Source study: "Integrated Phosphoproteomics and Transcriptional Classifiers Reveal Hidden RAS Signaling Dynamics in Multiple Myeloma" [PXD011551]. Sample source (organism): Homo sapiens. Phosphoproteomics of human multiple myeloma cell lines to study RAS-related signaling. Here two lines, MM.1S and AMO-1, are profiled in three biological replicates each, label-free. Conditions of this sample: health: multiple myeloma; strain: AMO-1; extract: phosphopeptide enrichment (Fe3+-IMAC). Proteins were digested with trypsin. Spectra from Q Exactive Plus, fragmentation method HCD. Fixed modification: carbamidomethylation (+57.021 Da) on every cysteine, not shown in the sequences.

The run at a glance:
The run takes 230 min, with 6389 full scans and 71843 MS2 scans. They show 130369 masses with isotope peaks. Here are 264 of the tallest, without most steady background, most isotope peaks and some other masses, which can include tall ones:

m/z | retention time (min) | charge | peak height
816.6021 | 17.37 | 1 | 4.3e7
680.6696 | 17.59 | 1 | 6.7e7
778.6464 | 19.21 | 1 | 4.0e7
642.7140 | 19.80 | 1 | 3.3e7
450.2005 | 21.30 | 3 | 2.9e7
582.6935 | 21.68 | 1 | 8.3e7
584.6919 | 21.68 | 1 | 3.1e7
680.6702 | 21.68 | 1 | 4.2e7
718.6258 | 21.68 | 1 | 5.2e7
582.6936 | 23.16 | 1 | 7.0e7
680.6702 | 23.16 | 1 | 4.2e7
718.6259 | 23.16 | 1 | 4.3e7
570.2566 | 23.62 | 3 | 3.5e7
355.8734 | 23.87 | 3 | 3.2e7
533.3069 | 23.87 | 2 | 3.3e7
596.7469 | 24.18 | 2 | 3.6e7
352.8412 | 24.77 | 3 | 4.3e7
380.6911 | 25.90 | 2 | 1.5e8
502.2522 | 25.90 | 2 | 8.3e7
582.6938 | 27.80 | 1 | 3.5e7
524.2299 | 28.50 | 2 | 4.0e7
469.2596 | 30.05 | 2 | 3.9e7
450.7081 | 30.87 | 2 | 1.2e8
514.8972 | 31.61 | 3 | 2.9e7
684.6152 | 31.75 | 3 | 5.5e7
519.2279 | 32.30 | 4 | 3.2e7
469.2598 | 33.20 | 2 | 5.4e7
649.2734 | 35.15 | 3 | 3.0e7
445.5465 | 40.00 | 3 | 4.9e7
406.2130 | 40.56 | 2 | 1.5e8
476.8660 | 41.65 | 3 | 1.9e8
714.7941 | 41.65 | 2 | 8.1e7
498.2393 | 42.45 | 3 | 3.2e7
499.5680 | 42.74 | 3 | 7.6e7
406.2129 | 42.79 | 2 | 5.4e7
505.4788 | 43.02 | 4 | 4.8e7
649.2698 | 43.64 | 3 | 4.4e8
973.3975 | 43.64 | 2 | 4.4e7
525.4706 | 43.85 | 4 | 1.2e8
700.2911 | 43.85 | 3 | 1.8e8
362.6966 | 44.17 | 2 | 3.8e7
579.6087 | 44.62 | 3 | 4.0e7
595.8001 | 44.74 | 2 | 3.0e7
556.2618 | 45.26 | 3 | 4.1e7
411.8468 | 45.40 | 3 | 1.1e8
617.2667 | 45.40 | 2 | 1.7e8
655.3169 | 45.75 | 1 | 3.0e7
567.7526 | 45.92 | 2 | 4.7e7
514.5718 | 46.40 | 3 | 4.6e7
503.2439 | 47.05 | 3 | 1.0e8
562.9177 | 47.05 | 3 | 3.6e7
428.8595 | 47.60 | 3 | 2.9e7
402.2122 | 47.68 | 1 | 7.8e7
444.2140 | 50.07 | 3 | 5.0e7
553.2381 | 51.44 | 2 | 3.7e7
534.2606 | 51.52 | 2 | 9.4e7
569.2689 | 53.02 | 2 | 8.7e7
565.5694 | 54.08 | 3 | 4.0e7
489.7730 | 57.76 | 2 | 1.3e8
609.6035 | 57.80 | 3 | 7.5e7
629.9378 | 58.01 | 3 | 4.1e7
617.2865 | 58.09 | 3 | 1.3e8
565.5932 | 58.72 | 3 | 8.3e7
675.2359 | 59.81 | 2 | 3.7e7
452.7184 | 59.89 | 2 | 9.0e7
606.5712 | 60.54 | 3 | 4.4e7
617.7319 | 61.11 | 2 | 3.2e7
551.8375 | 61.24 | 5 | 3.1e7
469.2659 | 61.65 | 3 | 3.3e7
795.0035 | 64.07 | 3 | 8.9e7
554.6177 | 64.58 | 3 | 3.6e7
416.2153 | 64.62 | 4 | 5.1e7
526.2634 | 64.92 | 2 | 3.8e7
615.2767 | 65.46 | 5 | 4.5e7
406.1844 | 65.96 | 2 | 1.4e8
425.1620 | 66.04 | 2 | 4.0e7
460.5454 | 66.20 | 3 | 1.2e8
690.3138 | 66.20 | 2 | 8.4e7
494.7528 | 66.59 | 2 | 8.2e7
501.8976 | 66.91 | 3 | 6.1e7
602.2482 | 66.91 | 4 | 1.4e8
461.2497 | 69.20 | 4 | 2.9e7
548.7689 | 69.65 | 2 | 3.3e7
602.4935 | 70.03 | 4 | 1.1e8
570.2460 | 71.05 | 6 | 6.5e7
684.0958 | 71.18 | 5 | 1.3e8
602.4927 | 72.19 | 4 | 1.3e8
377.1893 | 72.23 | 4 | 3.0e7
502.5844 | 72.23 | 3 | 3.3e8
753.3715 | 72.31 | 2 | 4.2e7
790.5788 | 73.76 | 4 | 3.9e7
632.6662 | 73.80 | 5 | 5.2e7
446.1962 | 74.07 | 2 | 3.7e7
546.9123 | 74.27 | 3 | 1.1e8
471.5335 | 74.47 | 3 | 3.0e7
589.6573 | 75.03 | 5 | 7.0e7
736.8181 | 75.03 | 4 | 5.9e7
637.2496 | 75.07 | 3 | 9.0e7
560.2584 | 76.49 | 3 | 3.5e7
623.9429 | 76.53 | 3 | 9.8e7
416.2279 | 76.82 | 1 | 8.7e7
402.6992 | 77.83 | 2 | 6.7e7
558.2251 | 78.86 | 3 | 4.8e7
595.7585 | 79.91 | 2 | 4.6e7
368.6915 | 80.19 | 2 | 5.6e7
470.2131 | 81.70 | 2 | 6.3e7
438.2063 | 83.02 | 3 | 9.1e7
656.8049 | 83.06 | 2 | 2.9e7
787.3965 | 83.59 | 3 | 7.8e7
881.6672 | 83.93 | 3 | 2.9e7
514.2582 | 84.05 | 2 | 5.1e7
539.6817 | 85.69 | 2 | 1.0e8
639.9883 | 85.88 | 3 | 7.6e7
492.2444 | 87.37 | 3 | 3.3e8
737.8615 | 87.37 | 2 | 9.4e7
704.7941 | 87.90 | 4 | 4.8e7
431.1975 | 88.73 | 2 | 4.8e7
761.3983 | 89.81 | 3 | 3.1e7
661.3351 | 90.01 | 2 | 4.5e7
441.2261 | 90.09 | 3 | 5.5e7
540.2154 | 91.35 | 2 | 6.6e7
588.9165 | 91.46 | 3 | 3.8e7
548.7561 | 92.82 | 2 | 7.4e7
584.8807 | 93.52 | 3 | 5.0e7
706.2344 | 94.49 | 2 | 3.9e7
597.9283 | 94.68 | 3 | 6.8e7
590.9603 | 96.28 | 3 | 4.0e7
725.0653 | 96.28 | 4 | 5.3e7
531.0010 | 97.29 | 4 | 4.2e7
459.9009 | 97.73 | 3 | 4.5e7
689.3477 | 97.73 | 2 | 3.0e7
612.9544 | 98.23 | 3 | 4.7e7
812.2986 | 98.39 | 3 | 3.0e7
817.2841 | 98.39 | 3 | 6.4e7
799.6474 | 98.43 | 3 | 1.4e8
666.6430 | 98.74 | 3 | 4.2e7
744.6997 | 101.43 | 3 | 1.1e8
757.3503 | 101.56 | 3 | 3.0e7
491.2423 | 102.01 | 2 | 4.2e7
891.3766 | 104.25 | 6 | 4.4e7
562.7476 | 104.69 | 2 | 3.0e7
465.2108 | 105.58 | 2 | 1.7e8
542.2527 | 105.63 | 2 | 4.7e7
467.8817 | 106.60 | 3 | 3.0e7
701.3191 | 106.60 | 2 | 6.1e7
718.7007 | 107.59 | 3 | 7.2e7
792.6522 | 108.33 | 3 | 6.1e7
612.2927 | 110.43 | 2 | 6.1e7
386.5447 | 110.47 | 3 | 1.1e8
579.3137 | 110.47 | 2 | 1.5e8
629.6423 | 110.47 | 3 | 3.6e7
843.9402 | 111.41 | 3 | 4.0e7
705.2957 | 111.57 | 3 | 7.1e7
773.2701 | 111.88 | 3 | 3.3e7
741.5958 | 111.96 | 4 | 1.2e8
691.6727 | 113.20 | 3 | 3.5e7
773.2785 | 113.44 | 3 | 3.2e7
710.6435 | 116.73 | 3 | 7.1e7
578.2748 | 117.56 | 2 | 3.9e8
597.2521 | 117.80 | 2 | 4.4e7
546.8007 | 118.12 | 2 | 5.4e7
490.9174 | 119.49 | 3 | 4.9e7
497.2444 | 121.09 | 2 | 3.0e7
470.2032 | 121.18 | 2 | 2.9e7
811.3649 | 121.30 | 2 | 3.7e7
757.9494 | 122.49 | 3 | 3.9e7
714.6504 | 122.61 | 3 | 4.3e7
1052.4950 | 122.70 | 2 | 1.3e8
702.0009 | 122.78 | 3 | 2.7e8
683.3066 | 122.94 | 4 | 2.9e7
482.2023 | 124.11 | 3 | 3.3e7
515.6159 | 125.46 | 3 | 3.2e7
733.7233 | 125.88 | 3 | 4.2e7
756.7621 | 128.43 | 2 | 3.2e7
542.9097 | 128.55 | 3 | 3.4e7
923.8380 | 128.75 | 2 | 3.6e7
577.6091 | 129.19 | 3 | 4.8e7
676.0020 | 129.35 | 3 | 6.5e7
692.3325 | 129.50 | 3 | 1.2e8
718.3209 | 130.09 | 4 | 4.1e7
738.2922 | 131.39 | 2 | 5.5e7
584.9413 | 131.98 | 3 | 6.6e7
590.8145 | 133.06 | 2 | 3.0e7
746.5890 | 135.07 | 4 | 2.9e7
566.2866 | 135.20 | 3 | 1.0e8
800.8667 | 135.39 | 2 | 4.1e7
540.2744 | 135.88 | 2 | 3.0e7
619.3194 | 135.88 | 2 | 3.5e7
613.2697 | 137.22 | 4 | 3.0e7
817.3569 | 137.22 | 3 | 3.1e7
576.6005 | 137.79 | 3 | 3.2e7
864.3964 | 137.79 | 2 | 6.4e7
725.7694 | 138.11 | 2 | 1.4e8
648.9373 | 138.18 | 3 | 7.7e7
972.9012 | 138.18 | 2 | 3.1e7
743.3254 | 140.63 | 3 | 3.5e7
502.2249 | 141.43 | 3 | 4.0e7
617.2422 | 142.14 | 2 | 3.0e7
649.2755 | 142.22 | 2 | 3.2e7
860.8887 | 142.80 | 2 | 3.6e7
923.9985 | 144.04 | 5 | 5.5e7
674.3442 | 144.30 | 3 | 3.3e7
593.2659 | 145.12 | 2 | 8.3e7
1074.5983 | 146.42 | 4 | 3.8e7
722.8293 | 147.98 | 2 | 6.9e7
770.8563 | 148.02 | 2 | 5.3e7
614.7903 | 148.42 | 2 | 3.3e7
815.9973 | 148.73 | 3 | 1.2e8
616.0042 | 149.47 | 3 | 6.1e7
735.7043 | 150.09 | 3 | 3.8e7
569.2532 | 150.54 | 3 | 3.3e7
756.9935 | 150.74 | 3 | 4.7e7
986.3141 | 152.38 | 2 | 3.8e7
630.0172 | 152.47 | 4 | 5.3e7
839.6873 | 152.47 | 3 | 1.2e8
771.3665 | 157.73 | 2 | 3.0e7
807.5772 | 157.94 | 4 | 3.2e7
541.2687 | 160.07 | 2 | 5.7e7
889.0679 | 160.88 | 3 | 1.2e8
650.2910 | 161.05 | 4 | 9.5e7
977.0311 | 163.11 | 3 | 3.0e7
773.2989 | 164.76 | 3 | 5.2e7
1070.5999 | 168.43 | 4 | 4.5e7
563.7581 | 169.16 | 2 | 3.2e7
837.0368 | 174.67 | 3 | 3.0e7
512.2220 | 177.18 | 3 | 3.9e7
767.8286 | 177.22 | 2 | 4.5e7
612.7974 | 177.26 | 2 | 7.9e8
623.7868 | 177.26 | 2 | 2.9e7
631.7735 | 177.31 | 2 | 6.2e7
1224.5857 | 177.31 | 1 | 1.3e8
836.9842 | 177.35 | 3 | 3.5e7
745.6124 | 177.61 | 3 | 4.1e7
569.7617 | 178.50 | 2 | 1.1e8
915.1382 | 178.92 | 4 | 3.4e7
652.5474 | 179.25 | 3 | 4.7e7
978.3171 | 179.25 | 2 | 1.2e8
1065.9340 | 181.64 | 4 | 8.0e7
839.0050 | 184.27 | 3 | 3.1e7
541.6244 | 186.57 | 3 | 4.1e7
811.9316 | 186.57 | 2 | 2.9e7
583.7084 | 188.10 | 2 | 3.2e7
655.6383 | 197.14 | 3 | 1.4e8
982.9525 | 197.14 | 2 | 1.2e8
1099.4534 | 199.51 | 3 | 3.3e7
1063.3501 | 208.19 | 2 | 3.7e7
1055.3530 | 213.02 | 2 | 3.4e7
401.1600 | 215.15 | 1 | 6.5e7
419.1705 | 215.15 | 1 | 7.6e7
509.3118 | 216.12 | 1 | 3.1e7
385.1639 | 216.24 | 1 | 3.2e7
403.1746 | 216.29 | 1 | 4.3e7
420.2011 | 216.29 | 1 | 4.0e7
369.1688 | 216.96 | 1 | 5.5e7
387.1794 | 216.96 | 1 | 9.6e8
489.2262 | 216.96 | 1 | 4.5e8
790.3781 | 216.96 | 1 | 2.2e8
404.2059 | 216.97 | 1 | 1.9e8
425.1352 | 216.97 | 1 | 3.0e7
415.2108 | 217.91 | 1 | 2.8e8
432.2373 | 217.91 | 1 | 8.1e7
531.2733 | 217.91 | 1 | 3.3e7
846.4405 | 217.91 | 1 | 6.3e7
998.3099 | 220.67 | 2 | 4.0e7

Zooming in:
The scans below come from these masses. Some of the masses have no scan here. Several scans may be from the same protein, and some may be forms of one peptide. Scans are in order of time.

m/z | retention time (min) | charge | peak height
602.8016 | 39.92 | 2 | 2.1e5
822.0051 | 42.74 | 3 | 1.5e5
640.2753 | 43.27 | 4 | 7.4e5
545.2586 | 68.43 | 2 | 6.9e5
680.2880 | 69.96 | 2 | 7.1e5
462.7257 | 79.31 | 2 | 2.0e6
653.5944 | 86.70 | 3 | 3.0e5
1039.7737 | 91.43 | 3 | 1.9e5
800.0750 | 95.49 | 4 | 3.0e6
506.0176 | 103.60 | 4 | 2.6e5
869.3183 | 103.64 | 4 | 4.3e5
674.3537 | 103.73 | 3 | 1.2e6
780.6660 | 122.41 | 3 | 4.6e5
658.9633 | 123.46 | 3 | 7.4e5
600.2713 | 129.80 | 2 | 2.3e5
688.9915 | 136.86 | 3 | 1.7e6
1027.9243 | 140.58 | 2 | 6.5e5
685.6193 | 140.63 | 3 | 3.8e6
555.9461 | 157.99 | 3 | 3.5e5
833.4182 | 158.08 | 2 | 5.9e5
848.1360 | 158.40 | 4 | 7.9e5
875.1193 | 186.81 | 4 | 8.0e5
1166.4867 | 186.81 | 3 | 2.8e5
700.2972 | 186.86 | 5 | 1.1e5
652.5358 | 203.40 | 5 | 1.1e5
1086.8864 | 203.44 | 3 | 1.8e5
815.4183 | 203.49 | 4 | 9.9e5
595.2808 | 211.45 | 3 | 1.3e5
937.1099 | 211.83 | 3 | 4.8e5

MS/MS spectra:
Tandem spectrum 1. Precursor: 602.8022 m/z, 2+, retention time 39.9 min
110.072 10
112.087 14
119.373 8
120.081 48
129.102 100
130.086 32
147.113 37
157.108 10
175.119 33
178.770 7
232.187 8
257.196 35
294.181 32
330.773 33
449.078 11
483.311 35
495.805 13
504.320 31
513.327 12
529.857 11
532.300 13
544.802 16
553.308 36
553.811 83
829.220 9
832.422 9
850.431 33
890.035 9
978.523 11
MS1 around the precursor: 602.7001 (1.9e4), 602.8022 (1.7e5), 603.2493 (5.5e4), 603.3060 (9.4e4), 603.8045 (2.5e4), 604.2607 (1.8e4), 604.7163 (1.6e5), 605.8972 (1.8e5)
Proposed sequence: KKS(+79.97)SSEALFK
Estimated probability: 0.40
Other contenders: KKSS(+79.97)SEALFK 0.30; KKSSS(+79.97)EALFK 0.20
These differ only in where the modification sits.
Interpreted peaks (best match): 147.11 -> y1 | 294.18 -> y2 | 257.20 -> b2 | 129.10 -> y1-H2O | 130.09 -> y1-NH3 | 850.43 -> y8-H3PO4 | 978.52 -> y9-H3PO4 | 553.81 -> precursor-H3PO4++ | 120.08 -> imm F

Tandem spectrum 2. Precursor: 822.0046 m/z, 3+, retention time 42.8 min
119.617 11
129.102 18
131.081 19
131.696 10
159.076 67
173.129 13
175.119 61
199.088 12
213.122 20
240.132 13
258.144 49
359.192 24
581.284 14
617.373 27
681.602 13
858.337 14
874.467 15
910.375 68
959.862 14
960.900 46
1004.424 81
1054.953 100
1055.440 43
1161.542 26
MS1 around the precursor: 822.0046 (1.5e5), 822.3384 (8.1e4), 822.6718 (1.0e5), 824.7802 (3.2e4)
Proposed sequence: TGVTSTSDS(+79.97)EEEGDDQEGEKKR
Estimated probability: 0.80
Other contenders: TGVTSTS(+79.97)DSEEEGDDQEGEKKR 0.05
These differ only in where the modification sits.
Interpreted peaks (best match): 175.12 -> y1 | 617.37 -> y5 | 874.47 -> y7 | 1161.54 -> y10 | 581.28 -> y10++ | 858.34 -> y14++ | 159.08 -> b2 | 258.14 -> b3 | 359.19 -> b4 | 910.38 -> y16-H3PO4++ | 960.90 -> y17-H3PO4++ | 1004.42 -> y18-H3PO4++ | 1054.95 -> y19-H3PO4++ | 240.13 -> b3-H2O | 131.08 -> a2

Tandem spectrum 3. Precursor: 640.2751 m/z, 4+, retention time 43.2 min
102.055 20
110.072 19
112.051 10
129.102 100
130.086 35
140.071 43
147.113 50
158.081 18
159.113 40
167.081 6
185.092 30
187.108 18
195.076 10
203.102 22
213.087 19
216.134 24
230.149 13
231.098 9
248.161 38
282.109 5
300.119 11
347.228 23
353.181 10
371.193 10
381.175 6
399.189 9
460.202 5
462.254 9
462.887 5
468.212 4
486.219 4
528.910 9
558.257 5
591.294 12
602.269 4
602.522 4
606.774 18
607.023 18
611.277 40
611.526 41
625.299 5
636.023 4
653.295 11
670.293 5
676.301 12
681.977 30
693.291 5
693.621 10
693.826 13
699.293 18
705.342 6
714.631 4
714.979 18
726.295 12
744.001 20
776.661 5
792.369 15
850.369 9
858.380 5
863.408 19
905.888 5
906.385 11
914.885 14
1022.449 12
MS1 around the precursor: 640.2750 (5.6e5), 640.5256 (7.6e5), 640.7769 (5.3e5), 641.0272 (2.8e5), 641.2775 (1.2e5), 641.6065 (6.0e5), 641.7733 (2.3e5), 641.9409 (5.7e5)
Proposed sequence: ETSVSKEDT(+79.97)DHEEKASNEDVTK
Estimated probability: 0.70
Other contenders: ETSVS(+79.97)KEDTDHEEKASNEDVTK 0.15; ETS(+79.97)VSKEDTDHEEKASNEDVTK 0.10
These differ only in where the modification sits.
Interpreted peaks (best match): 147.11 -> y1 | 248.16 -> y2 | 347.23 -> y3 | 462.25 -> y4 | 591.29 -> y5 | 705.34 -> y6 | 792.37 -> y7 | 863.41 -> y8 | 625.30 -> y11++ | 693.83 -> y12++ | 462.89 -> y12+++ | 714.63 -> y18+++ | 776.66 -> y20+++ | 231.10 -> b2 | 129.10 -> y1-H2O | 130.09 -> y1-NH3 | 230.15 -> y2-H2O | 850.37 -> y15-H3PO4++ | 914.89 -> y16-H3PO4++ | 1022.45 -> y18-H3PO4++ | 213.09 -> b2-H2O | 300.12 -> b3-H2O | 399.19 -> b4-H2O | 486.22 -> b5-H2O | 858.38 -> b8-H2O | 102.06 -> a1 | 203.10 -> a2 | 636.02 -> precursor-NH3++++ | 159.11 -> int. SV-CO | 187.11 -> int. SV | 216.13 -> int. SK | 460.20 -> int. SKED | 110.07 -> imm H

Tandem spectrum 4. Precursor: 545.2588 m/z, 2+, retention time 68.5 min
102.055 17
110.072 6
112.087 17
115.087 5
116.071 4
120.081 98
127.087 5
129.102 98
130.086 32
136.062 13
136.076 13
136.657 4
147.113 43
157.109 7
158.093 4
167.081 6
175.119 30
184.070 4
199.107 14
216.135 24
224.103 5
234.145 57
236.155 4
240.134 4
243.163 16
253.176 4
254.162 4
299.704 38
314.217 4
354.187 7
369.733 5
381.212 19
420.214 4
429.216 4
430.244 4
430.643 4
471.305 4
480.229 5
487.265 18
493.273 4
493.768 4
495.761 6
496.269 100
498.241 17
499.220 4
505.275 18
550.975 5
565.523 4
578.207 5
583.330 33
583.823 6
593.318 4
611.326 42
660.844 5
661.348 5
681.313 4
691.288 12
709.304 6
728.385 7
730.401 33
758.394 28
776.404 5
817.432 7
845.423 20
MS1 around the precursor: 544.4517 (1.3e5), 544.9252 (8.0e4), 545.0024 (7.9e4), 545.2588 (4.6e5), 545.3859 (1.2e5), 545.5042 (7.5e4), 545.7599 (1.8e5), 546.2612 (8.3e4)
Proposed sequence: RGAS(+79.97)GSIFSK
Estimated probability: 0.95
Interpreted peaks: 147.11 -> y1 | 234.15 -> y2 | 381.21 -> y3 | 709.30 -> b7 | 129.10 -> y1-H2O | 130.09 -> y1-NH3 | 216.14 -> y2-H2O | 354.19 -> b4-H3PO4 | 498.24 -> b6-H3PO4 | 578.21 -> b6-H2O | 611.33 -> b7-H3PO4 | 691.29 -> b7-H2O | 758.39 -> b8-H3PO4 | 845.42 -> b9-H3PO4 | 496.27 -> precursor-H3PO4++ | 112.09 -> imm R-NH3 | 120.08 -> imm F

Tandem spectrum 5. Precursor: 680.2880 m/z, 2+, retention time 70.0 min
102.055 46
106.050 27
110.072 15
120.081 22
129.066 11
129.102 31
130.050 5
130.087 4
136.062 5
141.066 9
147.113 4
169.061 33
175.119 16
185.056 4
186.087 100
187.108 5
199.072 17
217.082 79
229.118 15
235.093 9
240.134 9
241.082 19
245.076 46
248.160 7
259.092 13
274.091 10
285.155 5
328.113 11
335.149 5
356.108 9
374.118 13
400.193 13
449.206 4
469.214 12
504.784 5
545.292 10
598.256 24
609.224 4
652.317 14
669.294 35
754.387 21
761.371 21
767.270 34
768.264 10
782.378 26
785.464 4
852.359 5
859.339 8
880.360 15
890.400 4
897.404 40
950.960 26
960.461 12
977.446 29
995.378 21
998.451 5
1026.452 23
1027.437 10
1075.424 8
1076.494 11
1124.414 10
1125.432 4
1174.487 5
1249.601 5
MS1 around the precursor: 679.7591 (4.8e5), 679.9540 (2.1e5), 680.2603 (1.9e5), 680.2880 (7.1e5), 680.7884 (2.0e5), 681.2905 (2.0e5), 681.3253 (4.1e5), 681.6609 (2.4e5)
Proposed sequence: GQVSESEDS(+79.97)ITK
Estimated probability: 0.75
Other contenders: GQVSES(+79.97)EDSITK 0.20
These differ only in where the modification sits.
Interpreted peaks (best match): 147.11 -> y1 | 248.16 -> y2 | 859.34 -> y7 | 1075.42 -> y9 | 1174.49 -> y10 | 186.09 -> b2 | 285.16 -> b3 | 129.10 -> y1-H2O | 130.09 -> y1-NH3 | 545.29 -> y5-H3PO4 | 761.37 -> y7-H3PO4 | 890.40 -> y8-H3PO4 | 977.45 -> y9-H3PO4 | 169.06 -> b2-NH3 | 102.06 -> imm E

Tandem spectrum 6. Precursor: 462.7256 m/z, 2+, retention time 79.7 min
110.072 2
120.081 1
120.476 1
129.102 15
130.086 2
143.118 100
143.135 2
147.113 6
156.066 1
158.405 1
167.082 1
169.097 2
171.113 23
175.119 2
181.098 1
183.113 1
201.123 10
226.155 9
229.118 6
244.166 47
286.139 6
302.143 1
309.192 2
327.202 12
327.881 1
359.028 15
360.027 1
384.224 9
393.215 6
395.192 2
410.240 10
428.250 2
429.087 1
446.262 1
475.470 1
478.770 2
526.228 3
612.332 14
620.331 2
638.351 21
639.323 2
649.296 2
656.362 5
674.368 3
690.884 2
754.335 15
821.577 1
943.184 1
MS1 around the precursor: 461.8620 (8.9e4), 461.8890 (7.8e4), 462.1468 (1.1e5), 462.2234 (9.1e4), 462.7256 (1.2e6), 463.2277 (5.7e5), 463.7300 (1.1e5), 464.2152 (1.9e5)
Proposed sequence: AVDITT(+79.97)PK
Estimated probability: 0.95
Other contenders: AVDIT(+79.97)TPK 0.05
These differ only in where the modification sits.
Interpreted peaks (best match): 147.11 -> y1 | 244.17 -> y2 | 526.23 -> y4 | 754.34 -> y6 | 171.11 -> b2 | 286.14 -> b3 | 129.10 -> y1-H2O | 130.09 -> y1-NH3 | 226.16 -> y2-H2O | 327.20 -> y3-H3PO4 | 428.25 -> y4-H3PO4 | 656.36 -> y6-H3PO4 | 143.12 -> a2 | 201.12 -> int. DI-CO | 229.12 -> int. DI

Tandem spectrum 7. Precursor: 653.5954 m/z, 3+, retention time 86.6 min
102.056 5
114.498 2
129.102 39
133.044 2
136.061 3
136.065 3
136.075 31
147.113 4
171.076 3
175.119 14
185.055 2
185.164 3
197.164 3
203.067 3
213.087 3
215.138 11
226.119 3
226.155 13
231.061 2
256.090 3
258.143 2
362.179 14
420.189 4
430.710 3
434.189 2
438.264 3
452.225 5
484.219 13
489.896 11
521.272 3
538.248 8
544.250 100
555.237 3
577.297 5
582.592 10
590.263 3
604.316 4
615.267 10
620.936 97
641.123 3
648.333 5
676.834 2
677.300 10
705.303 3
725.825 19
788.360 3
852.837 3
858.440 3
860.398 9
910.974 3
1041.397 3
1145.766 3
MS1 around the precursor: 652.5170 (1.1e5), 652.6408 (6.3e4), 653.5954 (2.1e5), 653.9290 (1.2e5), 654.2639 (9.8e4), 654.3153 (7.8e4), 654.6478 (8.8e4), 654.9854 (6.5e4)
Proposed sequence: LEDNDSAAS(+79.97)DPDAETTAR isolated at M+1
Estimated probability: 0.45
Other contenders: LEDNDS(+79.97)AASDPDAETTAR isolated at M+1 0.10; DDYPS(+79.97)RGYSDRDGYGR 0.05
Interpreted peaks (best match): 175.12 -> y1 | 577.30 -> y5 | 648.33 -> y6 | 860.40 -> y8 | 430.71 -> y8++ | 215.14 -> a2 | 102.06 -> imm E

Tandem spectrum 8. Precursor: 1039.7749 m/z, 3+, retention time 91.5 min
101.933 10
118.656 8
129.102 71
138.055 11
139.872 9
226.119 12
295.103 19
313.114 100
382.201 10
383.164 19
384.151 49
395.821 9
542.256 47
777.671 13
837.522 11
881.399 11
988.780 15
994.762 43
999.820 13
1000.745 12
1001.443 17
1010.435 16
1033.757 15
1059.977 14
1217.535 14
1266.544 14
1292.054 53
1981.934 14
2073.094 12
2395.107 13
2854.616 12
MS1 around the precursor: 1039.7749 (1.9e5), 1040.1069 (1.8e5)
Proposed sequence: QSNASS(+79.97)DVEVEEKETSVSKEDTDHEEK isolated at M+1
Estimated probability: 0.30
Other contenders: QSNAS(+79.97)SDVEVEEKETSVSKEDTDHEEK isolated at M+1 0.25
These differ only in where the modification sits.
Interpreted peaks (best match): 542.26 -> y4 | 1217.54 -> y10 | 881.40 -> y15++ | 1010.44 -> y17++ | 1059.98 -> y18++ | 129.10 -> y1-H2O | 1001.44 -> y17-H2O++ | 313.11 -> b3-NH3 | 383.16 -> b4-H2O | 384.15 -> b4-NH3 | 1033.76 -> precursor-NH3+++

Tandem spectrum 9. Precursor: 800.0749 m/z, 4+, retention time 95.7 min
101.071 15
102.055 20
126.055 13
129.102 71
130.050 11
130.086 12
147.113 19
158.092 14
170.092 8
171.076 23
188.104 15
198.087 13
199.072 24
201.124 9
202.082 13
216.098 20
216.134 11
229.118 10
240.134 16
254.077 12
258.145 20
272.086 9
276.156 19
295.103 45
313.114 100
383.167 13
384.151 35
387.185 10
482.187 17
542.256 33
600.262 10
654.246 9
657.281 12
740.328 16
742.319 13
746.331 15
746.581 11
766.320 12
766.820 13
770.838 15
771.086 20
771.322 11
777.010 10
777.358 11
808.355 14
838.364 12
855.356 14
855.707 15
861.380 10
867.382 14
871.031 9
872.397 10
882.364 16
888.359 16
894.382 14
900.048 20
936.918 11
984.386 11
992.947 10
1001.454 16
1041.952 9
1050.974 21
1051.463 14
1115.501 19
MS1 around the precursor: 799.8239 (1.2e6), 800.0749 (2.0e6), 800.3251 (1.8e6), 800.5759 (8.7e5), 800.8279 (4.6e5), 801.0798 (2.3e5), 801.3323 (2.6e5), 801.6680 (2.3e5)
Proposed sequence: QSNASS(+79.97)DVEVEEKETSVSKEDT(+79.97)DHEEK isolated at M+1
Estimated probability: 0.50
Other contenders: QSNAS(+79.97)SDVEVEEKETSVSKEDT(+79.97)DHEEK isolated at M+1 0.30; QSNASS(+79.97)DVEVEEKETSVS(+79.97)KEDTDHEEK isolated at M+1 0.10; QSNAS(+79.97)SDVEVEEKETSVS(+79.97)KEDTDHEEK isolated at M+1 0.05
These differ only in where the modification sits.
Interpreted peaks (best match): 147.11 -> y1 | 276.16 -> y2 | 542.26 -> y4 | 657.28 -> y5 | 216.10 -> b2 | 129.10 -> y1-H2O | 130.09 -> y1-NH3 | 258.15 -> y2-H2O | 387.19 -> y3-H2O | 740.33 -> y6-H3PO4 | 855.36 -> y7-H3PO4 | 984.39 -> y8-H3PO4 | 600.26 -> y10-H3PO4++ | 872.40 -> y15-H3PO4++ | 936.92 -> y16-H3PO4++ | 1001.45 -> y17-H3PO4++ | 1050.97 -> y18-H3PO4++ | 1115.50 -> y19-H3PO4++ | 198.09 -> b2-H2O | 199.07 -> b2-NH3 | 313.11 -> b3-NH3 | 383.17 -> b4-H2O | 384.15 -> b4-NH3 | 771.32 -> b8-H3PO4 | 808.36 -> b15-H3PO4++ | 101.07 -> a1 | 188.10 -> a2 | 201.12 -> int. VE-CO | 202.08 -> int. SN | 216.13 -> int. SK | 229.12 -> int. VE | 102.06 -> imm E

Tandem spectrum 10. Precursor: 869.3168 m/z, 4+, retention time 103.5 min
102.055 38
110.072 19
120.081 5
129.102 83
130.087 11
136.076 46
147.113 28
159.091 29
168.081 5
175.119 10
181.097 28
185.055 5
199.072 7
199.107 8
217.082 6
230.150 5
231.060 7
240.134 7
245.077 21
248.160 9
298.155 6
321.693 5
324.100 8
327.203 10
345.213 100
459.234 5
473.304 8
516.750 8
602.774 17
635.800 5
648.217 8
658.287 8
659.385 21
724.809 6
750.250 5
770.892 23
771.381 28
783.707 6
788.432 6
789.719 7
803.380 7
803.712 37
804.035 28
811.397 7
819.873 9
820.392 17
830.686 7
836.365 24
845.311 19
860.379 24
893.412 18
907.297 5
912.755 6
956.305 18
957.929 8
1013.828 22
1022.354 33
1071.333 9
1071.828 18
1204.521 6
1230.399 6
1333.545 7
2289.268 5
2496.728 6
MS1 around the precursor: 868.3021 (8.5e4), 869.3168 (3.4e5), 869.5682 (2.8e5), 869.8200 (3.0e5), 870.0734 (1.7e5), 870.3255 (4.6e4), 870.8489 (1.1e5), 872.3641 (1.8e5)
Proposed sequence: YCS(+79.97)EHSVNEHEDGDGDDDEGDDEEWKPTK
Estimated probability: 0.50
Other contenders: YCSEHS(+79.97)VNEHEDGDGDDDEGDDEEWKPTK 0.45
These differ only in where the modification sits.
Interpreted peaks (best match): 147.11 -> y1 | 248.16 -> y2 | 345.21 -> y3 | 473.30 -> y4 | 659.39 -> y5 | 788.43 -> y6 | 459.23 -> y7++ | 516.75 -> y8++ | 602.77 -> y10++ | 724.81 -> y12++ | 324.10 -> b2 | 956.31 -> b16++ | 1013.83 -> b17++ | 1071.33 -> b18++ | 129.10 -> y1-H2O | 130.09 -> y1-NH3 | 230.15 -> y2-H2O | 327.20 -> y3-H2O | 658.29 -> y11-H2O++ | 845.31 -> b7-H3PO4 | 1022.35 -> b18-H3PO4++ | 1230.40 -> b22-H3PO4++ | 181.10 -> int. PT-H2O | 199.11 -> int. PT | 217.08 -> int. ED-CO | 231.06 -> int. DD | 245.08 -> int. ED | 102.06 -> imm E | 110.07 -> imm H | 136.08 -> imm Y | 159.09 -> imm W | 1071.83 -> b18++ isotope

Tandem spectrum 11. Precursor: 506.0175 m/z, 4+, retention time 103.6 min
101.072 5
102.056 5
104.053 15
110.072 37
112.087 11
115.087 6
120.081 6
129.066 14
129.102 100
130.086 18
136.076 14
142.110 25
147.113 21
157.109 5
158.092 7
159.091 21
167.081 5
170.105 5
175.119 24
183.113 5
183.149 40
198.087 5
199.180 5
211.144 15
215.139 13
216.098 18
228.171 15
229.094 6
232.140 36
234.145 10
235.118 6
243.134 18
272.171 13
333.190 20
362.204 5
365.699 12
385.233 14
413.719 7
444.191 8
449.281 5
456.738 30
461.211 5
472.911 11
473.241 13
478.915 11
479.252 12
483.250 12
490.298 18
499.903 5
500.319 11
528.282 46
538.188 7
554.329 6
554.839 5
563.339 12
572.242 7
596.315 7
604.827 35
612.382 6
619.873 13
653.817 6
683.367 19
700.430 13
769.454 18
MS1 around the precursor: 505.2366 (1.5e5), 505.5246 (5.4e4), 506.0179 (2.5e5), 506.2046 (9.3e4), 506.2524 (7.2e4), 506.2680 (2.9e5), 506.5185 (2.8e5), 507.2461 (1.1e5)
Proposed sequence: TNNNQILEVKS(+79.97)PIKQSK
Estimated probability: 0.99
Interpreted peaks: 147.11 -> y1 | 234.15 -> y2 | 362.20 -> y3 | 490.30 -> y4 | 700.43 -> y6 | 216.10 -> b2 | 572.24 -> b5 | 129.10 -> y1-H2O | 130.09 -> y1-NH3 | 769.45 -> y7-H3PO4 | 385.23 -> y7-H3PO4++ | 449.28 -> y8-H3PO4++ | 563.34 -> y10-H3PO4++ | 619.87 -> y11-H3PO4++ | 198.09 -> b2-H2O | 101.07 -> imm Q | 102.06 -> imm E

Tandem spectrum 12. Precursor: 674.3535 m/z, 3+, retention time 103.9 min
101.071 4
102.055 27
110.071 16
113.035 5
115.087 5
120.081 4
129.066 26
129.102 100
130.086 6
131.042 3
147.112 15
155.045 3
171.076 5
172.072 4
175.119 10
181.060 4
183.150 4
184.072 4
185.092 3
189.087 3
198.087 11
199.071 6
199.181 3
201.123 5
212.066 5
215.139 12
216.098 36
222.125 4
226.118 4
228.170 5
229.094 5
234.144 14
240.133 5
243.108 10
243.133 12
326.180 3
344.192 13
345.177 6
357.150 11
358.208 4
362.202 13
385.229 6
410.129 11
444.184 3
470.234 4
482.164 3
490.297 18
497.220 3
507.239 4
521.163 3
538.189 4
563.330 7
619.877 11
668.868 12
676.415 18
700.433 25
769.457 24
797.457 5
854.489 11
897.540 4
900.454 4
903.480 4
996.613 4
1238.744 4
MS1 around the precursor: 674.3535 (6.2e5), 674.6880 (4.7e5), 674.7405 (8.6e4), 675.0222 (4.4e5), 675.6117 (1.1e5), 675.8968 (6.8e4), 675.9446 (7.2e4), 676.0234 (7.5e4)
The same neutral mass as scan 11, at another charge and at about the same time. Recurring here: that scan's b2, y1, y2, y3, y4 and y6.
Proposed sequence: TNNNQILEVKS(+79.97)PIKQSK
Estimated probability: 0.99
Interpreted peaks: 147.11 -> y1 | 234.14 -> y2 | 362.20 -> y3 | 490.30 -> y4 | 700.43 -> y6 | 668.87 -> y11++ | 903.48 -> y15++ | 216.10 -> b2 | 444.18 -> b4 | 129.10 -> y1-H2O | 130.09 -> y1-NH3 | 344.19 -> y3-H2O | 345.18 -> y3-NH3 | 769.46 -> y7-H3PO4 | 385.23 -> y7-H3PO4++ | 996.61 -> y9-H3PO4 | 563.33 -> y10-H3PO4++ | 1238.74 -> y11-H3PO4 | 619.88 -> y11-H3PO4++ | 676.42 -> y12-H3PO4++ | 854.49 -> y15-H3PO4++ | 198.09 -> b2-H2O | 199.07 -> b2-NH3 | 215.14 -> int. LE-CO | 228.17 -> int. VK | 229.09 -> int. NN | 243.11 -> int. NQ | 243.13 -> int. LE | 357.15 -> int. NNQ | 470.23 -> int. NNQI | 101.07 -> imm Q | 102.06 -> imm E

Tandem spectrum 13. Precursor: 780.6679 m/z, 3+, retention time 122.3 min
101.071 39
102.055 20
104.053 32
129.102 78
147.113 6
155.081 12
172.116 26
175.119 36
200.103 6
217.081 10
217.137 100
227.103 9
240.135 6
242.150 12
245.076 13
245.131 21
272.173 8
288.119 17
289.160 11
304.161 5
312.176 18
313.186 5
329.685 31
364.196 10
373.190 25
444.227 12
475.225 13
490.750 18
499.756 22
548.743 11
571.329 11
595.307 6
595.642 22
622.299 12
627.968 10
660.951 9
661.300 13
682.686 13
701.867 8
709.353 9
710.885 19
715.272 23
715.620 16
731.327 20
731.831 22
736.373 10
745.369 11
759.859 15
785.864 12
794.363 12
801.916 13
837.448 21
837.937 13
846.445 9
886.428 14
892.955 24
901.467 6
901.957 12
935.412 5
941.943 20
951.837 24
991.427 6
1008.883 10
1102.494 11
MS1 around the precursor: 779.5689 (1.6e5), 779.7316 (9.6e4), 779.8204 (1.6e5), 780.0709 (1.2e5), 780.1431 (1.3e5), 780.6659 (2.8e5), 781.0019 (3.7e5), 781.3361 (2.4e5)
Proposed sequence: MLQAIS(+79.97)PKQS(+79.97)PSSS(+79.97)PTRER
Estimated probability: 0.90
Interpreted peaks: 175.12 -> y1 | 304.16 -> y2 | 329.69 -> y5++ | 548.74 -> y9++ | 245.13 -> b2 | 373.19 -> b3 | 444.23 -> b4 | 364.20 -> y6-H3PO4++ | 499.76 -> y9-H3PO4++ | 759.86 -> y13-H3PO4++ | 935.41 -> y16-H3PO4++ | 622.30 -> b11-H3PO4++ | 217.14 -> a2 | 313.19 -> int. LQA | 101.07 -> imm Q | 102.06 -> imm E | 104.05 -> imm M

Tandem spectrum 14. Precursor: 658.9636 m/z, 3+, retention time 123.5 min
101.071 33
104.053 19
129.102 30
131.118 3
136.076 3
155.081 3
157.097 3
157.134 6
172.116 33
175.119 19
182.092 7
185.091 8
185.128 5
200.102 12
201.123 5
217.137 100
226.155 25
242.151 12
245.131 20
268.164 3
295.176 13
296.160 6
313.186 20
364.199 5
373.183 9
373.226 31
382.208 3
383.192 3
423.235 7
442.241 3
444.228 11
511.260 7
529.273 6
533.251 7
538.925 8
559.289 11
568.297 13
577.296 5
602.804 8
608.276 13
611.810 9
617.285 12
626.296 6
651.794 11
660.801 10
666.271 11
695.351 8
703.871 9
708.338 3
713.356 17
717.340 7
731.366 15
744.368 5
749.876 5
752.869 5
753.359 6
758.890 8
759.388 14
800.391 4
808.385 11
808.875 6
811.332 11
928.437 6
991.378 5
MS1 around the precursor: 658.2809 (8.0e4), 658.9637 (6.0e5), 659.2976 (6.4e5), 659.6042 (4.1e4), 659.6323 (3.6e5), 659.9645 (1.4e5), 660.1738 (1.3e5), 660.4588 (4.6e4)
Against scan 13, this peptide measures about 365.11 Da lighter. The peaks in common include scan 13's b2, b3, b4 and y1.
Proposed sequence: MLQAIS(+79.97)PKQSPSSS(+79.97)PTR
Estimated probability: 0.75
Other contenders: MLQAISPKQS(+79.97)PSSS(+79.97)PTR 0.10; MLQAIS(+79.97)PKQSPSS(+79.97)SPTR 0.05; MLQAIS(+79.97)PKQS(+79.97)PSSSPTR 0.05
These differ only in where the modification sits.
Interpreted peaks (best match): 175.12 -> y1 | 373.23 -> y3 | 811.33 -> y7 | 626.30 -> y11++ | 245.13 -> b2 | 373.18 -> b3 | 444.23 -> b4 | 442.24 -> y4-H3PO4 | 529.27 -> y5-H3PO4 | 713.36 -> y7-H3PO4 | 800.39 -> y8-H3PO4 | 928.44 -> y9-H3PO4 | 577.30 -> y11-H3PO4++ | 617.29 -> y11-H2O++ | 660.80 -> y12-H3PO4++ | 717.34 -> y13-H3PO4++ | 752.87 -> y14-H3PO4++ | 217.14 -> a2 | 157.10 -> int. SP-CO | 157.13 -> int. AI-CO | 185.09 -> int. SP | 185.13 -> int. AI | 200.10 -> int. QA | 226.16 -> int. PK | 242.15 -> int. LQ | 313.19 -> int. LQA | 101.07 -> imm Q | 104.05 -> imm M

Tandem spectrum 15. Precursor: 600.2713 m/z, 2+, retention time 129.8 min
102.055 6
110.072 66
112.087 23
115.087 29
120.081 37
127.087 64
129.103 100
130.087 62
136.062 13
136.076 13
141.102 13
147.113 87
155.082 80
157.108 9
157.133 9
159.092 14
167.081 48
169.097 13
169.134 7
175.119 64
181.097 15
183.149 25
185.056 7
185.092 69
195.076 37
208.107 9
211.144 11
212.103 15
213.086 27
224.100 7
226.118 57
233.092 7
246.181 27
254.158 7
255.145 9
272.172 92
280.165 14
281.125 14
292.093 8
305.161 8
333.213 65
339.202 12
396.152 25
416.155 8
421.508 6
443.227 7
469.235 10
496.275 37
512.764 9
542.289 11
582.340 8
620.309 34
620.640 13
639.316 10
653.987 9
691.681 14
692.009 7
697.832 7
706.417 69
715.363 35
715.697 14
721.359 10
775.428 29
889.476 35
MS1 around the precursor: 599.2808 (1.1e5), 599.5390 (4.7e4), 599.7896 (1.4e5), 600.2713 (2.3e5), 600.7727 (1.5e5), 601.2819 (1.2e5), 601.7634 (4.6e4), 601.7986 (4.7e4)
Proposed sequence: DPNS(+79.97)PLYSVK
Estimated probability: 0.99
Interpreted peaks: 147.11 -> y1 | 246.18 -> y2 | 333.21 -> y3 | 496.28 -> y4 | 706.42 -> y6 | 213.09 -> b2 | 129.10 -> y1-H2O | 130.09 -> y1-NH3 | 775.43 -> y7-H3PO4 | 889.48 -> y8-H3PO4 | 195.08 -> b2-H2O | 396.15 -> b4-H3PO4 | 185.09 -> a2 | 136.08 -> imm Y

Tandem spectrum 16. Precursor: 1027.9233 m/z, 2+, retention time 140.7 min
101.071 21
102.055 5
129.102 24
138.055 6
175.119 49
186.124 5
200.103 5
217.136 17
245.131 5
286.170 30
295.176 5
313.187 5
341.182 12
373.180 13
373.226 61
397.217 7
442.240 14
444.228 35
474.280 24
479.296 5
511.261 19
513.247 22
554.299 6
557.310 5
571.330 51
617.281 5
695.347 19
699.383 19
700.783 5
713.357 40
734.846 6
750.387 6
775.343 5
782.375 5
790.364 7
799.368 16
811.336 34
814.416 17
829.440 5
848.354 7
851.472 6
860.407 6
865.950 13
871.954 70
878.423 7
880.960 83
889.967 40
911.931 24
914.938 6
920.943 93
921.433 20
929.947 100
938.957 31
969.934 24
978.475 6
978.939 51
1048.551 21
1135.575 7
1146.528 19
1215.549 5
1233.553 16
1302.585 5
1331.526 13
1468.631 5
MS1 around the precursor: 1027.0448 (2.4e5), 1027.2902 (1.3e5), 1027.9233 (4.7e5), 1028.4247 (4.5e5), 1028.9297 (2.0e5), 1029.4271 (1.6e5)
Against scan 13, the neutral mass is about 285.15 Da lighter. Shared peaks include scan 13's b2, b4 and y1.
Proposed sequence: MLQAIS(+79.97)PKQS(+79.97)PSSS(+79.97)PTR
Estimated probability: 0.95
Interpreted peaks: 175.12 -> y1 | 373.23 -> y3 | 811.34 -> y7 | 1331.53 -> y11 | 245.13 -> b2 | 444.23 -> b4 | 557.31 -> b5 | 442.24 -> y4-H3PO4 | 713.36 -> y7-H3PO4 | 1233.55 -> y11-H3PO4 | 617.28 -> y11-H3PO4++ | 700.78 -> y12-H3PO4++ | 851.47 -> b8-H3PO4 | 1146.53 -> b10-H3PO4 | 217.14 -> a2 | 978.94 -> precursor-H3PO4++ | 313.19 -> int. LQA | 101.07 -> imm Q

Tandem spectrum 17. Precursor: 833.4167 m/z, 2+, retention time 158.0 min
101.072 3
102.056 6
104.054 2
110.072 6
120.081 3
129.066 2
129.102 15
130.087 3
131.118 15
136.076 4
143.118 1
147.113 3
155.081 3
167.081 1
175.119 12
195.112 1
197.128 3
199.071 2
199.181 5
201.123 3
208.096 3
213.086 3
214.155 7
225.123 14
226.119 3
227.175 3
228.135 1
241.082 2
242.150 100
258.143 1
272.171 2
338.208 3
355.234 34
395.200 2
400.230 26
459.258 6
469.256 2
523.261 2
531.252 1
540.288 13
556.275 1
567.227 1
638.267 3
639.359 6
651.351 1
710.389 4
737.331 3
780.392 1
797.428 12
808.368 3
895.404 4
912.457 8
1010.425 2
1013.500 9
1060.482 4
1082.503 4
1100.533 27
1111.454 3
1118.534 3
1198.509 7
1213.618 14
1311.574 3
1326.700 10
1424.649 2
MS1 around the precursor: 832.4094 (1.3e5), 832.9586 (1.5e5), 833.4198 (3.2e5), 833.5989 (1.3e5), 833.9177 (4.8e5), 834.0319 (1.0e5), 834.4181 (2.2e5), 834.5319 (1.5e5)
Proposed sequence: IQIISTDSAVAS(+79.97)PQR
Estimated probability: 0.99
Interpreted peaks: 175.12 -> y1 | 400.23 -> y3 | 567.23 -> y4 | 638.27 -> y5 | 737.33 -> y6 | 808.37 -> y7 | 895.40 -> y8 | 1010.43 -> y9 | 1198.51 -> y11 | 1311.57 -> y12 | 242.15 -> b2 | 355.23 -> b3 | 469.26 -> y4-H3PO4 | 540.29 -> y5-H3PO4 | 710.39 -> y7-H3PO4 | 797.43 -> y8-H3PO4 | 1013.50 -> y10-H3PO4 | 1100.53 -> y11-H3PO4 | 1213.62 -> y12-H3PO4 | 1326.70 -> y13-H3PO4 | 225.12 -> b2-NH3 | 338.21 -> b3-NH3 | 912.46 -> b9-NH3 | 214.16 -> a2 | 199.18 -> int. II-CO | 201.12 -> int. IS | 226.12 -> int. PQ | 227.18 -> int. II | 258.14 -> int. SAV | 101.07 -> imm Q

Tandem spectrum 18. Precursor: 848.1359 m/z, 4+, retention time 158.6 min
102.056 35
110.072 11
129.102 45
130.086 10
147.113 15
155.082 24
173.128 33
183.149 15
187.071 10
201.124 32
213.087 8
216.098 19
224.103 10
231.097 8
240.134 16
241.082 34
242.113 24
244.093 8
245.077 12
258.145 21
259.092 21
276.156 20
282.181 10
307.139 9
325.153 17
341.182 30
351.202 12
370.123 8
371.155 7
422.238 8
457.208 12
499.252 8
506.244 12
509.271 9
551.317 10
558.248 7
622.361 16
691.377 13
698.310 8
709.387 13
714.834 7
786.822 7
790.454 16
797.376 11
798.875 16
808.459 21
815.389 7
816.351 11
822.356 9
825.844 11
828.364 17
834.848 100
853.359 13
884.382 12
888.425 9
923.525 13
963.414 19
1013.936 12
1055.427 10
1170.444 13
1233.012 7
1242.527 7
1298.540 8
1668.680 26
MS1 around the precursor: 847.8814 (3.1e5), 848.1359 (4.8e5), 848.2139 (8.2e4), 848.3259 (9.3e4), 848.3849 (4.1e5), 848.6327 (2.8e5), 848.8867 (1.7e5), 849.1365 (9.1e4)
Proposed sequence: TVGT(+79.97)PIASVPGSTNTGTVPGSEKDSDSMETEEK isolated at M+1
Estimated probability: 0.55
Other contenders: T(+79.97)VGTPIASVPGSTNTGTVPGSEKDSDSMETEEK isolated at M+1 0.20; TVGT(+79.97)PIASVPGSTN(+0.98)TGTVPGSEKDSDSMETEEK 0.15
Interpreted peaks (best match): 147.11 -> y1 | 276.16 -> y2 | 506.24 -> y4 | 853.36 -> y7 | 1055.43 -> y9 | 1170.44 -> y10 | 1298.54 -> y11 | 1668.68 -> y15 | 834.85 -> y15++ | 884.38 -> y16++ | 963.41 -> y18++ | 1013.94 -> y19++ | 828.36 -> y24+++ | 201.12 -> b2 | 258.15 -> b3 | 129.10 -> y1-H2O | 130.09 -> y1-NH3 | 825.84 -> y15-H2O++ | 240.13 -> b3-H2O | 341.18 -> b4-H3PO4 | 551.32 -> b6-H3PO4 | 622.36 -> b7-H3PO4 | 709.39 -> b8-H3PO4 | 808.46 -> b9-H3PO4 | 888.43 -> b9-H2O | 173.13 -> a2 | 155.08 -> int. PG | 213.09 -> int. ET-H2O | 216.10 -> int. TN | 224.10 -> int. PGS-H2O | 231.10 -> int. ET | 241.08 -> int. EE-H2O | 242.11 -> int. PGS | 259.09 -> int. EE | 282.18 -> int. PIA | 371.16 -> int. PGSE | 499.25 -> int. PGSEK | 558.25 -> int. PGSTNT | 102.06 -> imm E

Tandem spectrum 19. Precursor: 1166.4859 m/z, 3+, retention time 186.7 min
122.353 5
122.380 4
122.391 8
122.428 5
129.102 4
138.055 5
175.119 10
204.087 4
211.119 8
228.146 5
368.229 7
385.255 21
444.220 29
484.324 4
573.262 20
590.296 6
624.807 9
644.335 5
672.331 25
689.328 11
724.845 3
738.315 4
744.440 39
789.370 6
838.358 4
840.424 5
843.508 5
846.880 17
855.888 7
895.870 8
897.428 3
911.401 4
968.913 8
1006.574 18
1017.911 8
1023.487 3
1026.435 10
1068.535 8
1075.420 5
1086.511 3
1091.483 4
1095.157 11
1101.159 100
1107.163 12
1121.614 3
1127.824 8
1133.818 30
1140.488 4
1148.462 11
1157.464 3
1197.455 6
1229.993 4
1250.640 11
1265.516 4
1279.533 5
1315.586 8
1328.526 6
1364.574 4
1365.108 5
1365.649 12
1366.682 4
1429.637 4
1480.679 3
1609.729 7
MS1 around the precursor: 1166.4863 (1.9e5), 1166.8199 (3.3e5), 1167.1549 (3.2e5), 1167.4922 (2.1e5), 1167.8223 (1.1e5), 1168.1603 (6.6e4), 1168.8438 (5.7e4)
Proposed sequence: ARTDEVPAGGS(+79.97)RS(+79.97)EAEDEDDEDYVPYVPLR
Estimated probability: 0.99
Interpreted peaks: 175.12 -> y1 | 385.26 -> y3 | 484.32 -> y4 | 744.44 -> y6 | 843.51 -> y7 | 1006.57 -> y8 | 1250.64 -> y10 | 1609.73 -> y13 | 228.15 -> b2 | 444.22 -> b4 | 573.26 -> b5 | 672.33 -> b6 | 840.42 -> b8 | 368.23 -> y3-NH3 | 1364.57 -> y24-H3PO4++ | 211.12 -> b2-NH3 | 1023.49 -> b11-H3PO4 | 590.30 -> b12-H3PO4++ | 738.32 -> b14-H3PO4++ | 838.36 -> b16-H3PO4++ | 895.87 -> b17-H3PO4++ | 1017.91 -> b19-H3PO4++ | 1075.42 -> b20-H3PO4++ | 1197.46 -> b22-H3PO4++ | 1328.53 -> b24-H3PO4++ | 644.34 -> a6 | 1133.82 -> precursor-H3PO4+++

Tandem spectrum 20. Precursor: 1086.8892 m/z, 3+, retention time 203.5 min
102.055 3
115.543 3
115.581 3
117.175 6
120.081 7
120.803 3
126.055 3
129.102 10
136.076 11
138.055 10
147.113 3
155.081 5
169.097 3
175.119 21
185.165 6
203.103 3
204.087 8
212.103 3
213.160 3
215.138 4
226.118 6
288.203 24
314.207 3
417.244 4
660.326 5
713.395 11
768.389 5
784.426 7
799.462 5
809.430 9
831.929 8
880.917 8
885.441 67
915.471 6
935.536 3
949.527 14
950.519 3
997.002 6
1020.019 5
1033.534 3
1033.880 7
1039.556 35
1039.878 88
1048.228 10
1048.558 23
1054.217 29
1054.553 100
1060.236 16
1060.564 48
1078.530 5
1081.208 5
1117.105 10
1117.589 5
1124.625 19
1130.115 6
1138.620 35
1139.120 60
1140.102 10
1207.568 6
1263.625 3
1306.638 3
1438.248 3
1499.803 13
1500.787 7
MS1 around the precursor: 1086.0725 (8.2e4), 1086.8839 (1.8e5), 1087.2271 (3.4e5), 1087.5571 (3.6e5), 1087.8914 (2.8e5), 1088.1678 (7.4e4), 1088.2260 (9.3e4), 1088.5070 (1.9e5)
Proposed sequence: VLTLSERPLDFLDLERPPTT(+79.97)PQNEEIR
Estimated probability: 0.85
Interpreted peaks: 175.12 -> y1 | 288.20 -> y2 | 417.24 -> y3 | 660.33 -> y5 | 885.44 -> y7 | 213.16 -> b2 | 314.21 -> b3 | 799.46 -> b7 | 1124.63 -> b10 | 1499.80 -> b13 | 949.53 -> b16++ | 1263.63 -> y11-H3PO4 | 1138.62 -> b20-H3PO4++ | 185.17 -> a2 | 1054.22 -> precursor-H3PO4+++ | 1081.21 -> precursor-NH3+++ | 102.06 -> imm E | 120.08 -> imm F | 1054.55 -> precursor-H3PO4+++ isotope | 1139.12 -> b20-H3PO4++ isotope

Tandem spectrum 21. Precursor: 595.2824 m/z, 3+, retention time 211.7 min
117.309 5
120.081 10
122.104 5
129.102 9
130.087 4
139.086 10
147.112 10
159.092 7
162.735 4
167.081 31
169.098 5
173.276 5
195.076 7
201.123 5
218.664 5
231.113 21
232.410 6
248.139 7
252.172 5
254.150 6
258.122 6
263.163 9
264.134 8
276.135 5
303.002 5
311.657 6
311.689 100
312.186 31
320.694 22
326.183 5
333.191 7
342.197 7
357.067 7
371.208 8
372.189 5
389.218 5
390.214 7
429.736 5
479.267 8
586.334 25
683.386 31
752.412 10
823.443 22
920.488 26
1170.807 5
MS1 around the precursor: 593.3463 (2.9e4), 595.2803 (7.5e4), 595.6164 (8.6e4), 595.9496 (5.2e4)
Proposed sequence: QFLIS(+79.97)PPAS(+79.97)PPVGWK
Estimated probability: 0.99
Interpreted peaks: 147.11 -> y1 | 333.19 -> y2 | 390.21 -> y3 | 586.33 -> y5 | 683.39 -> y6 | 342.20 -> y6++ | 276.14 -> b2 | 389.22 -> b3 | 129.10 -> y1-H2O | 130.09 -> y1-NH3 | 752.41 -> y7-H3PO4 | 823.44 -> y8-H3PO4 | 920.49 -> y9-H3PO4 | 258.12 -> b2-H2O | 371.21 -> b3-H2O | 372.19 -> b3-NH3 | 248.14 -> a2 | 254.15 -> int. PVG | 120.08 -> imm F | 159.09 -> imm W

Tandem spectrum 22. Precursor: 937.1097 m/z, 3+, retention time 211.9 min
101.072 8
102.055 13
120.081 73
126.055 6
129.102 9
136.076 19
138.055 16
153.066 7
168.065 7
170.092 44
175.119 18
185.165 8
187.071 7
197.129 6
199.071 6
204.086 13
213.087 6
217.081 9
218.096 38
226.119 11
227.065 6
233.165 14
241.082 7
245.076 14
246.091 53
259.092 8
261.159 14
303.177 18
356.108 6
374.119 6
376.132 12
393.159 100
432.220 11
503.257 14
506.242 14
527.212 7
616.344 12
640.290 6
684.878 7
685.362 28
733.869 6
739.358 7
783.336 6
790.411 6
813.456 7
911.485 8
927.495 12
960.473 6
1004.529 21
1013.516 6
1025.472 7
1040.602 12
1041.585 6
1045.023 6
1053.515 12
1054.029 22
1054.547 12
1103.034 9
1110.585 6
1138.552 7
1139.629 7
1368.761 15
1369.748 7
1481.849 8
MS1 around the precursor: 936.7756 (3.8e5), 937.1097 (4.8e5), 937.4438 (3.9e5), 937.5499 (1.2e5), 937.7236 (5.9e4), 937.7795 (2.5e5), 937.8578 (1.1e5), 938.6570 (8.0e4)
Proposed sequence: NMFLVGEGDS(+79.97)VITQVLNKS(+79.97)LAEQR isolated at M+1
Estimated probability: 0.99
Interpreted peaks: 175.12 -> y1 | 303.18 -> y2 | 432.22 -> y3 | 503.26 -> y4 | 616.34 -> y5 | 783.34 -> y6 | 1025.47 -> y8 | 1138.55 -> y9 | 733.87 -> y12++ | 790.41 -> y13++ | 246.09 -> b2 | 393.16 -> b3 | 506.24 -> b4 | 685.36 -> y6-H3PO4 | 813.46 -> y7-H3PO4 | 927.50 -> y8-H3PO4 | 1368.76 -> y12-H3PO4 | 684.88 -> y12-H3PO4++ | 1481.85 -> y13-H3PO4 | 960.47 -> y17-H3PO4++ | 1053.52 -> y19-H3PO4++ | 1103.03 -> y20-H3PO4++ | 376.13 -> b3-NH3 | 218.10 -> a2 | 187.07 -> int. GE | 233.17 -> int. FL-CO | 261.16 -> int. FL | 101.07 -> imm Q | 102.06 -> imm E | 120.08 -> imm F

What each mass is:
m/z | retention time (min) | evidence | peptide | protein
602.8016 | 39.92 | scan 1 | KKS(+79.97)SSEALFK (site uncertain) | MLLT3
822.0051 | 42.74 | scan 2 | TGVTSTSDS(+79.97)EEEGDDQEGEKKR (site uncertain) | PSIP1
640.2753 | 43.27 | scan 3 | ETSVSKEDT(+79.97)DHEEKASNEDVTK (site uncertain) | PSIP1
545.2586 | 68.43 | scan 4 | RGAS(+79.97)GSIFSK | MARK2
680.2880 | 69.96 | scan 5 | GQVSESEDS(+79.97)ITK (site uncertain) | KIF4A
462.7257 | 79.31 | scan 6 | AVDITT(+79.97)PK (site uncertain) | PSIP1
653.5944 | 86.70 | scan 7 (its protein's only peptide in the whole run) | LEDNDSAAS(+79.97)DPDAETTAR isolated at M+1 (only a guess) | CEP41, if the peptide is right (rests on one peptide)
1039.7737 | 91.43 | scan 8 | QSNASS(+79.97)DVEVEEKETSVSKEDTDHEEK isolated at M+1 (only a guess) | PSIP1, if the peptide is right
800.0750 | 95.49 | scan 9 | QSNASS(+79.97)DVEVEEKETSVSKEDT(+79.97)DHEEK isolated at M+1 (site uncertain) | PSIP1
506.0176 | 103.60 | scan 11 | TNNNQILEVKS(+79.97)PIKQSK | MLLT3
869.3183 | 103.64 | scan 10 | YCS(+79.97)EHSVNEHEDGDGDDDEGDDEEWKPTK (site uncertain) | KIF4A
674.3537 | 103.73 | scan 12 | TNNNQILEVKS(+79.97)PIKQSK | MLLT3
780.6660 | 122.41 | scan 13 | MLQAIS(+79.97)PKQS(+79.97)PSSS(+79.97)PTRER | PCYT1A
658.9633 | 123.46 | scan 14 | MLQAIS(+79.97)PKQSPSSS(+79.97)PTR (site uncertain) | PCYT1A
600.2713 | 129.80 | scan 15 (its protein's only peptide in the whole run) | DPNS(+79.97)PLYSVK | DDX19A (or a close relative) (rests on one peptide)
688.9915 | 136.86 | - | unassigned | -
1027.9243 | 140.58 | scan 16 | MLQAIS(+79.97)PKQS(+79.97)PSSS(+79.97)PTR | PCYT1A
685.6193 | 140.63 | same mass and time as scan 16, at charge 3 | MLQAIS(+79.97)PKQS(+79.97)PSSS(+79.97)PTR | PCYT1A
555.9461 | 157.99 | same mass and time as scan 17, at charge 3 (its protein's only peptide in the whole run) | IQIISTDSAVAS(+79.97)PQR | NR2C2 (rests on one peptide)
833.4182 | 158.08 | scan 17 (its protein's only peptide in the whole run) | IQIISTDSAVAS(+79.97)PQR | NR2C2 (rests on one peptide)
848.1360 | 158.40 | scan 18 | TVGT(+79.97)PIASVPGSTNTGTVPGSEKDSDSMETEEK isolated at M+1 (modification uncertain) | PSMD1
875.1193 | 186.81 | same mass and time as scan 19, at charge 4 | ARTDEVPAGGS(+79.97)RS(+79.97)EAEDEDDEDYVPYVPLR | DDX41
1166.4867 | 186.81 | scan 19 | ARTDEVPAGGS(+79.97)RS(+79.97)EAEDEDDEDYVPYVPLR | DDX41
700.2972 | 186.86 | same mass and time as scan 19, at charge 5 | ARTDEVPAGGS(+79.97)RS(+79.97)EAEDEDDEDYVPYVPLR | DDX41
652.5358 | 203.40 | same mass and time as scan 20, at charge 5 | VLTLSERPLDFLDLERPPTT(+79.97)PQNEEIR | MFF
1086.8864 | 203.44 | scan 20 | VLTLSERPLDFLDLERPPTT(+79.97)PQNEEIR | MFF
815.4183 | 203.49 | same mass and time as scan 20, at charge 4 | VLTLSERPLDFLDLERPPTT(+79.97)PQNEEIR | MFF
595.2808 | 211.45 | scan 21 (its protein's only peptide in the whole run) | QFLIS(+79.97)PPAS(+79.97)PPVGWK | RCAN1 (or a close relative) (rests on one peptide)
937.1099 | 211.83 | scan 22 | NMFLVGEGDS(+79.97)VITQVLNKS(+79.97)LAEQR isolated at M+1 | PSIP1

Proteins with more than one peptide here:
- Scans 1, 11 and 12: 2 peptides of Protein AF-9 (MLLT3, P42568). These scans cover residues 299-308 and 473-489 of its 568 residues.
- Scans 2, 3, 6, 9 and 22: 5 peptides of PC4 and SFRS1-interacting protein (PSIP1, O75475). These scans cover residues 101-143, 267-288 and 425-448 of its 530 residues. Scan 8 may belong here too.
- Scans 5 and 10: 2 peptides of Chromosome-associated kinesin KIF4A (KIF4A, O95239). These scans cover residues 807-818 and 1046-1074 of its 1232 residues.
- Scans 13, 14 and 16: 2 peptides of Choline-phosphate cytidylyltransferase A (PCYT1A, P49585). These scans cover residues 310-328 of its 367 residues.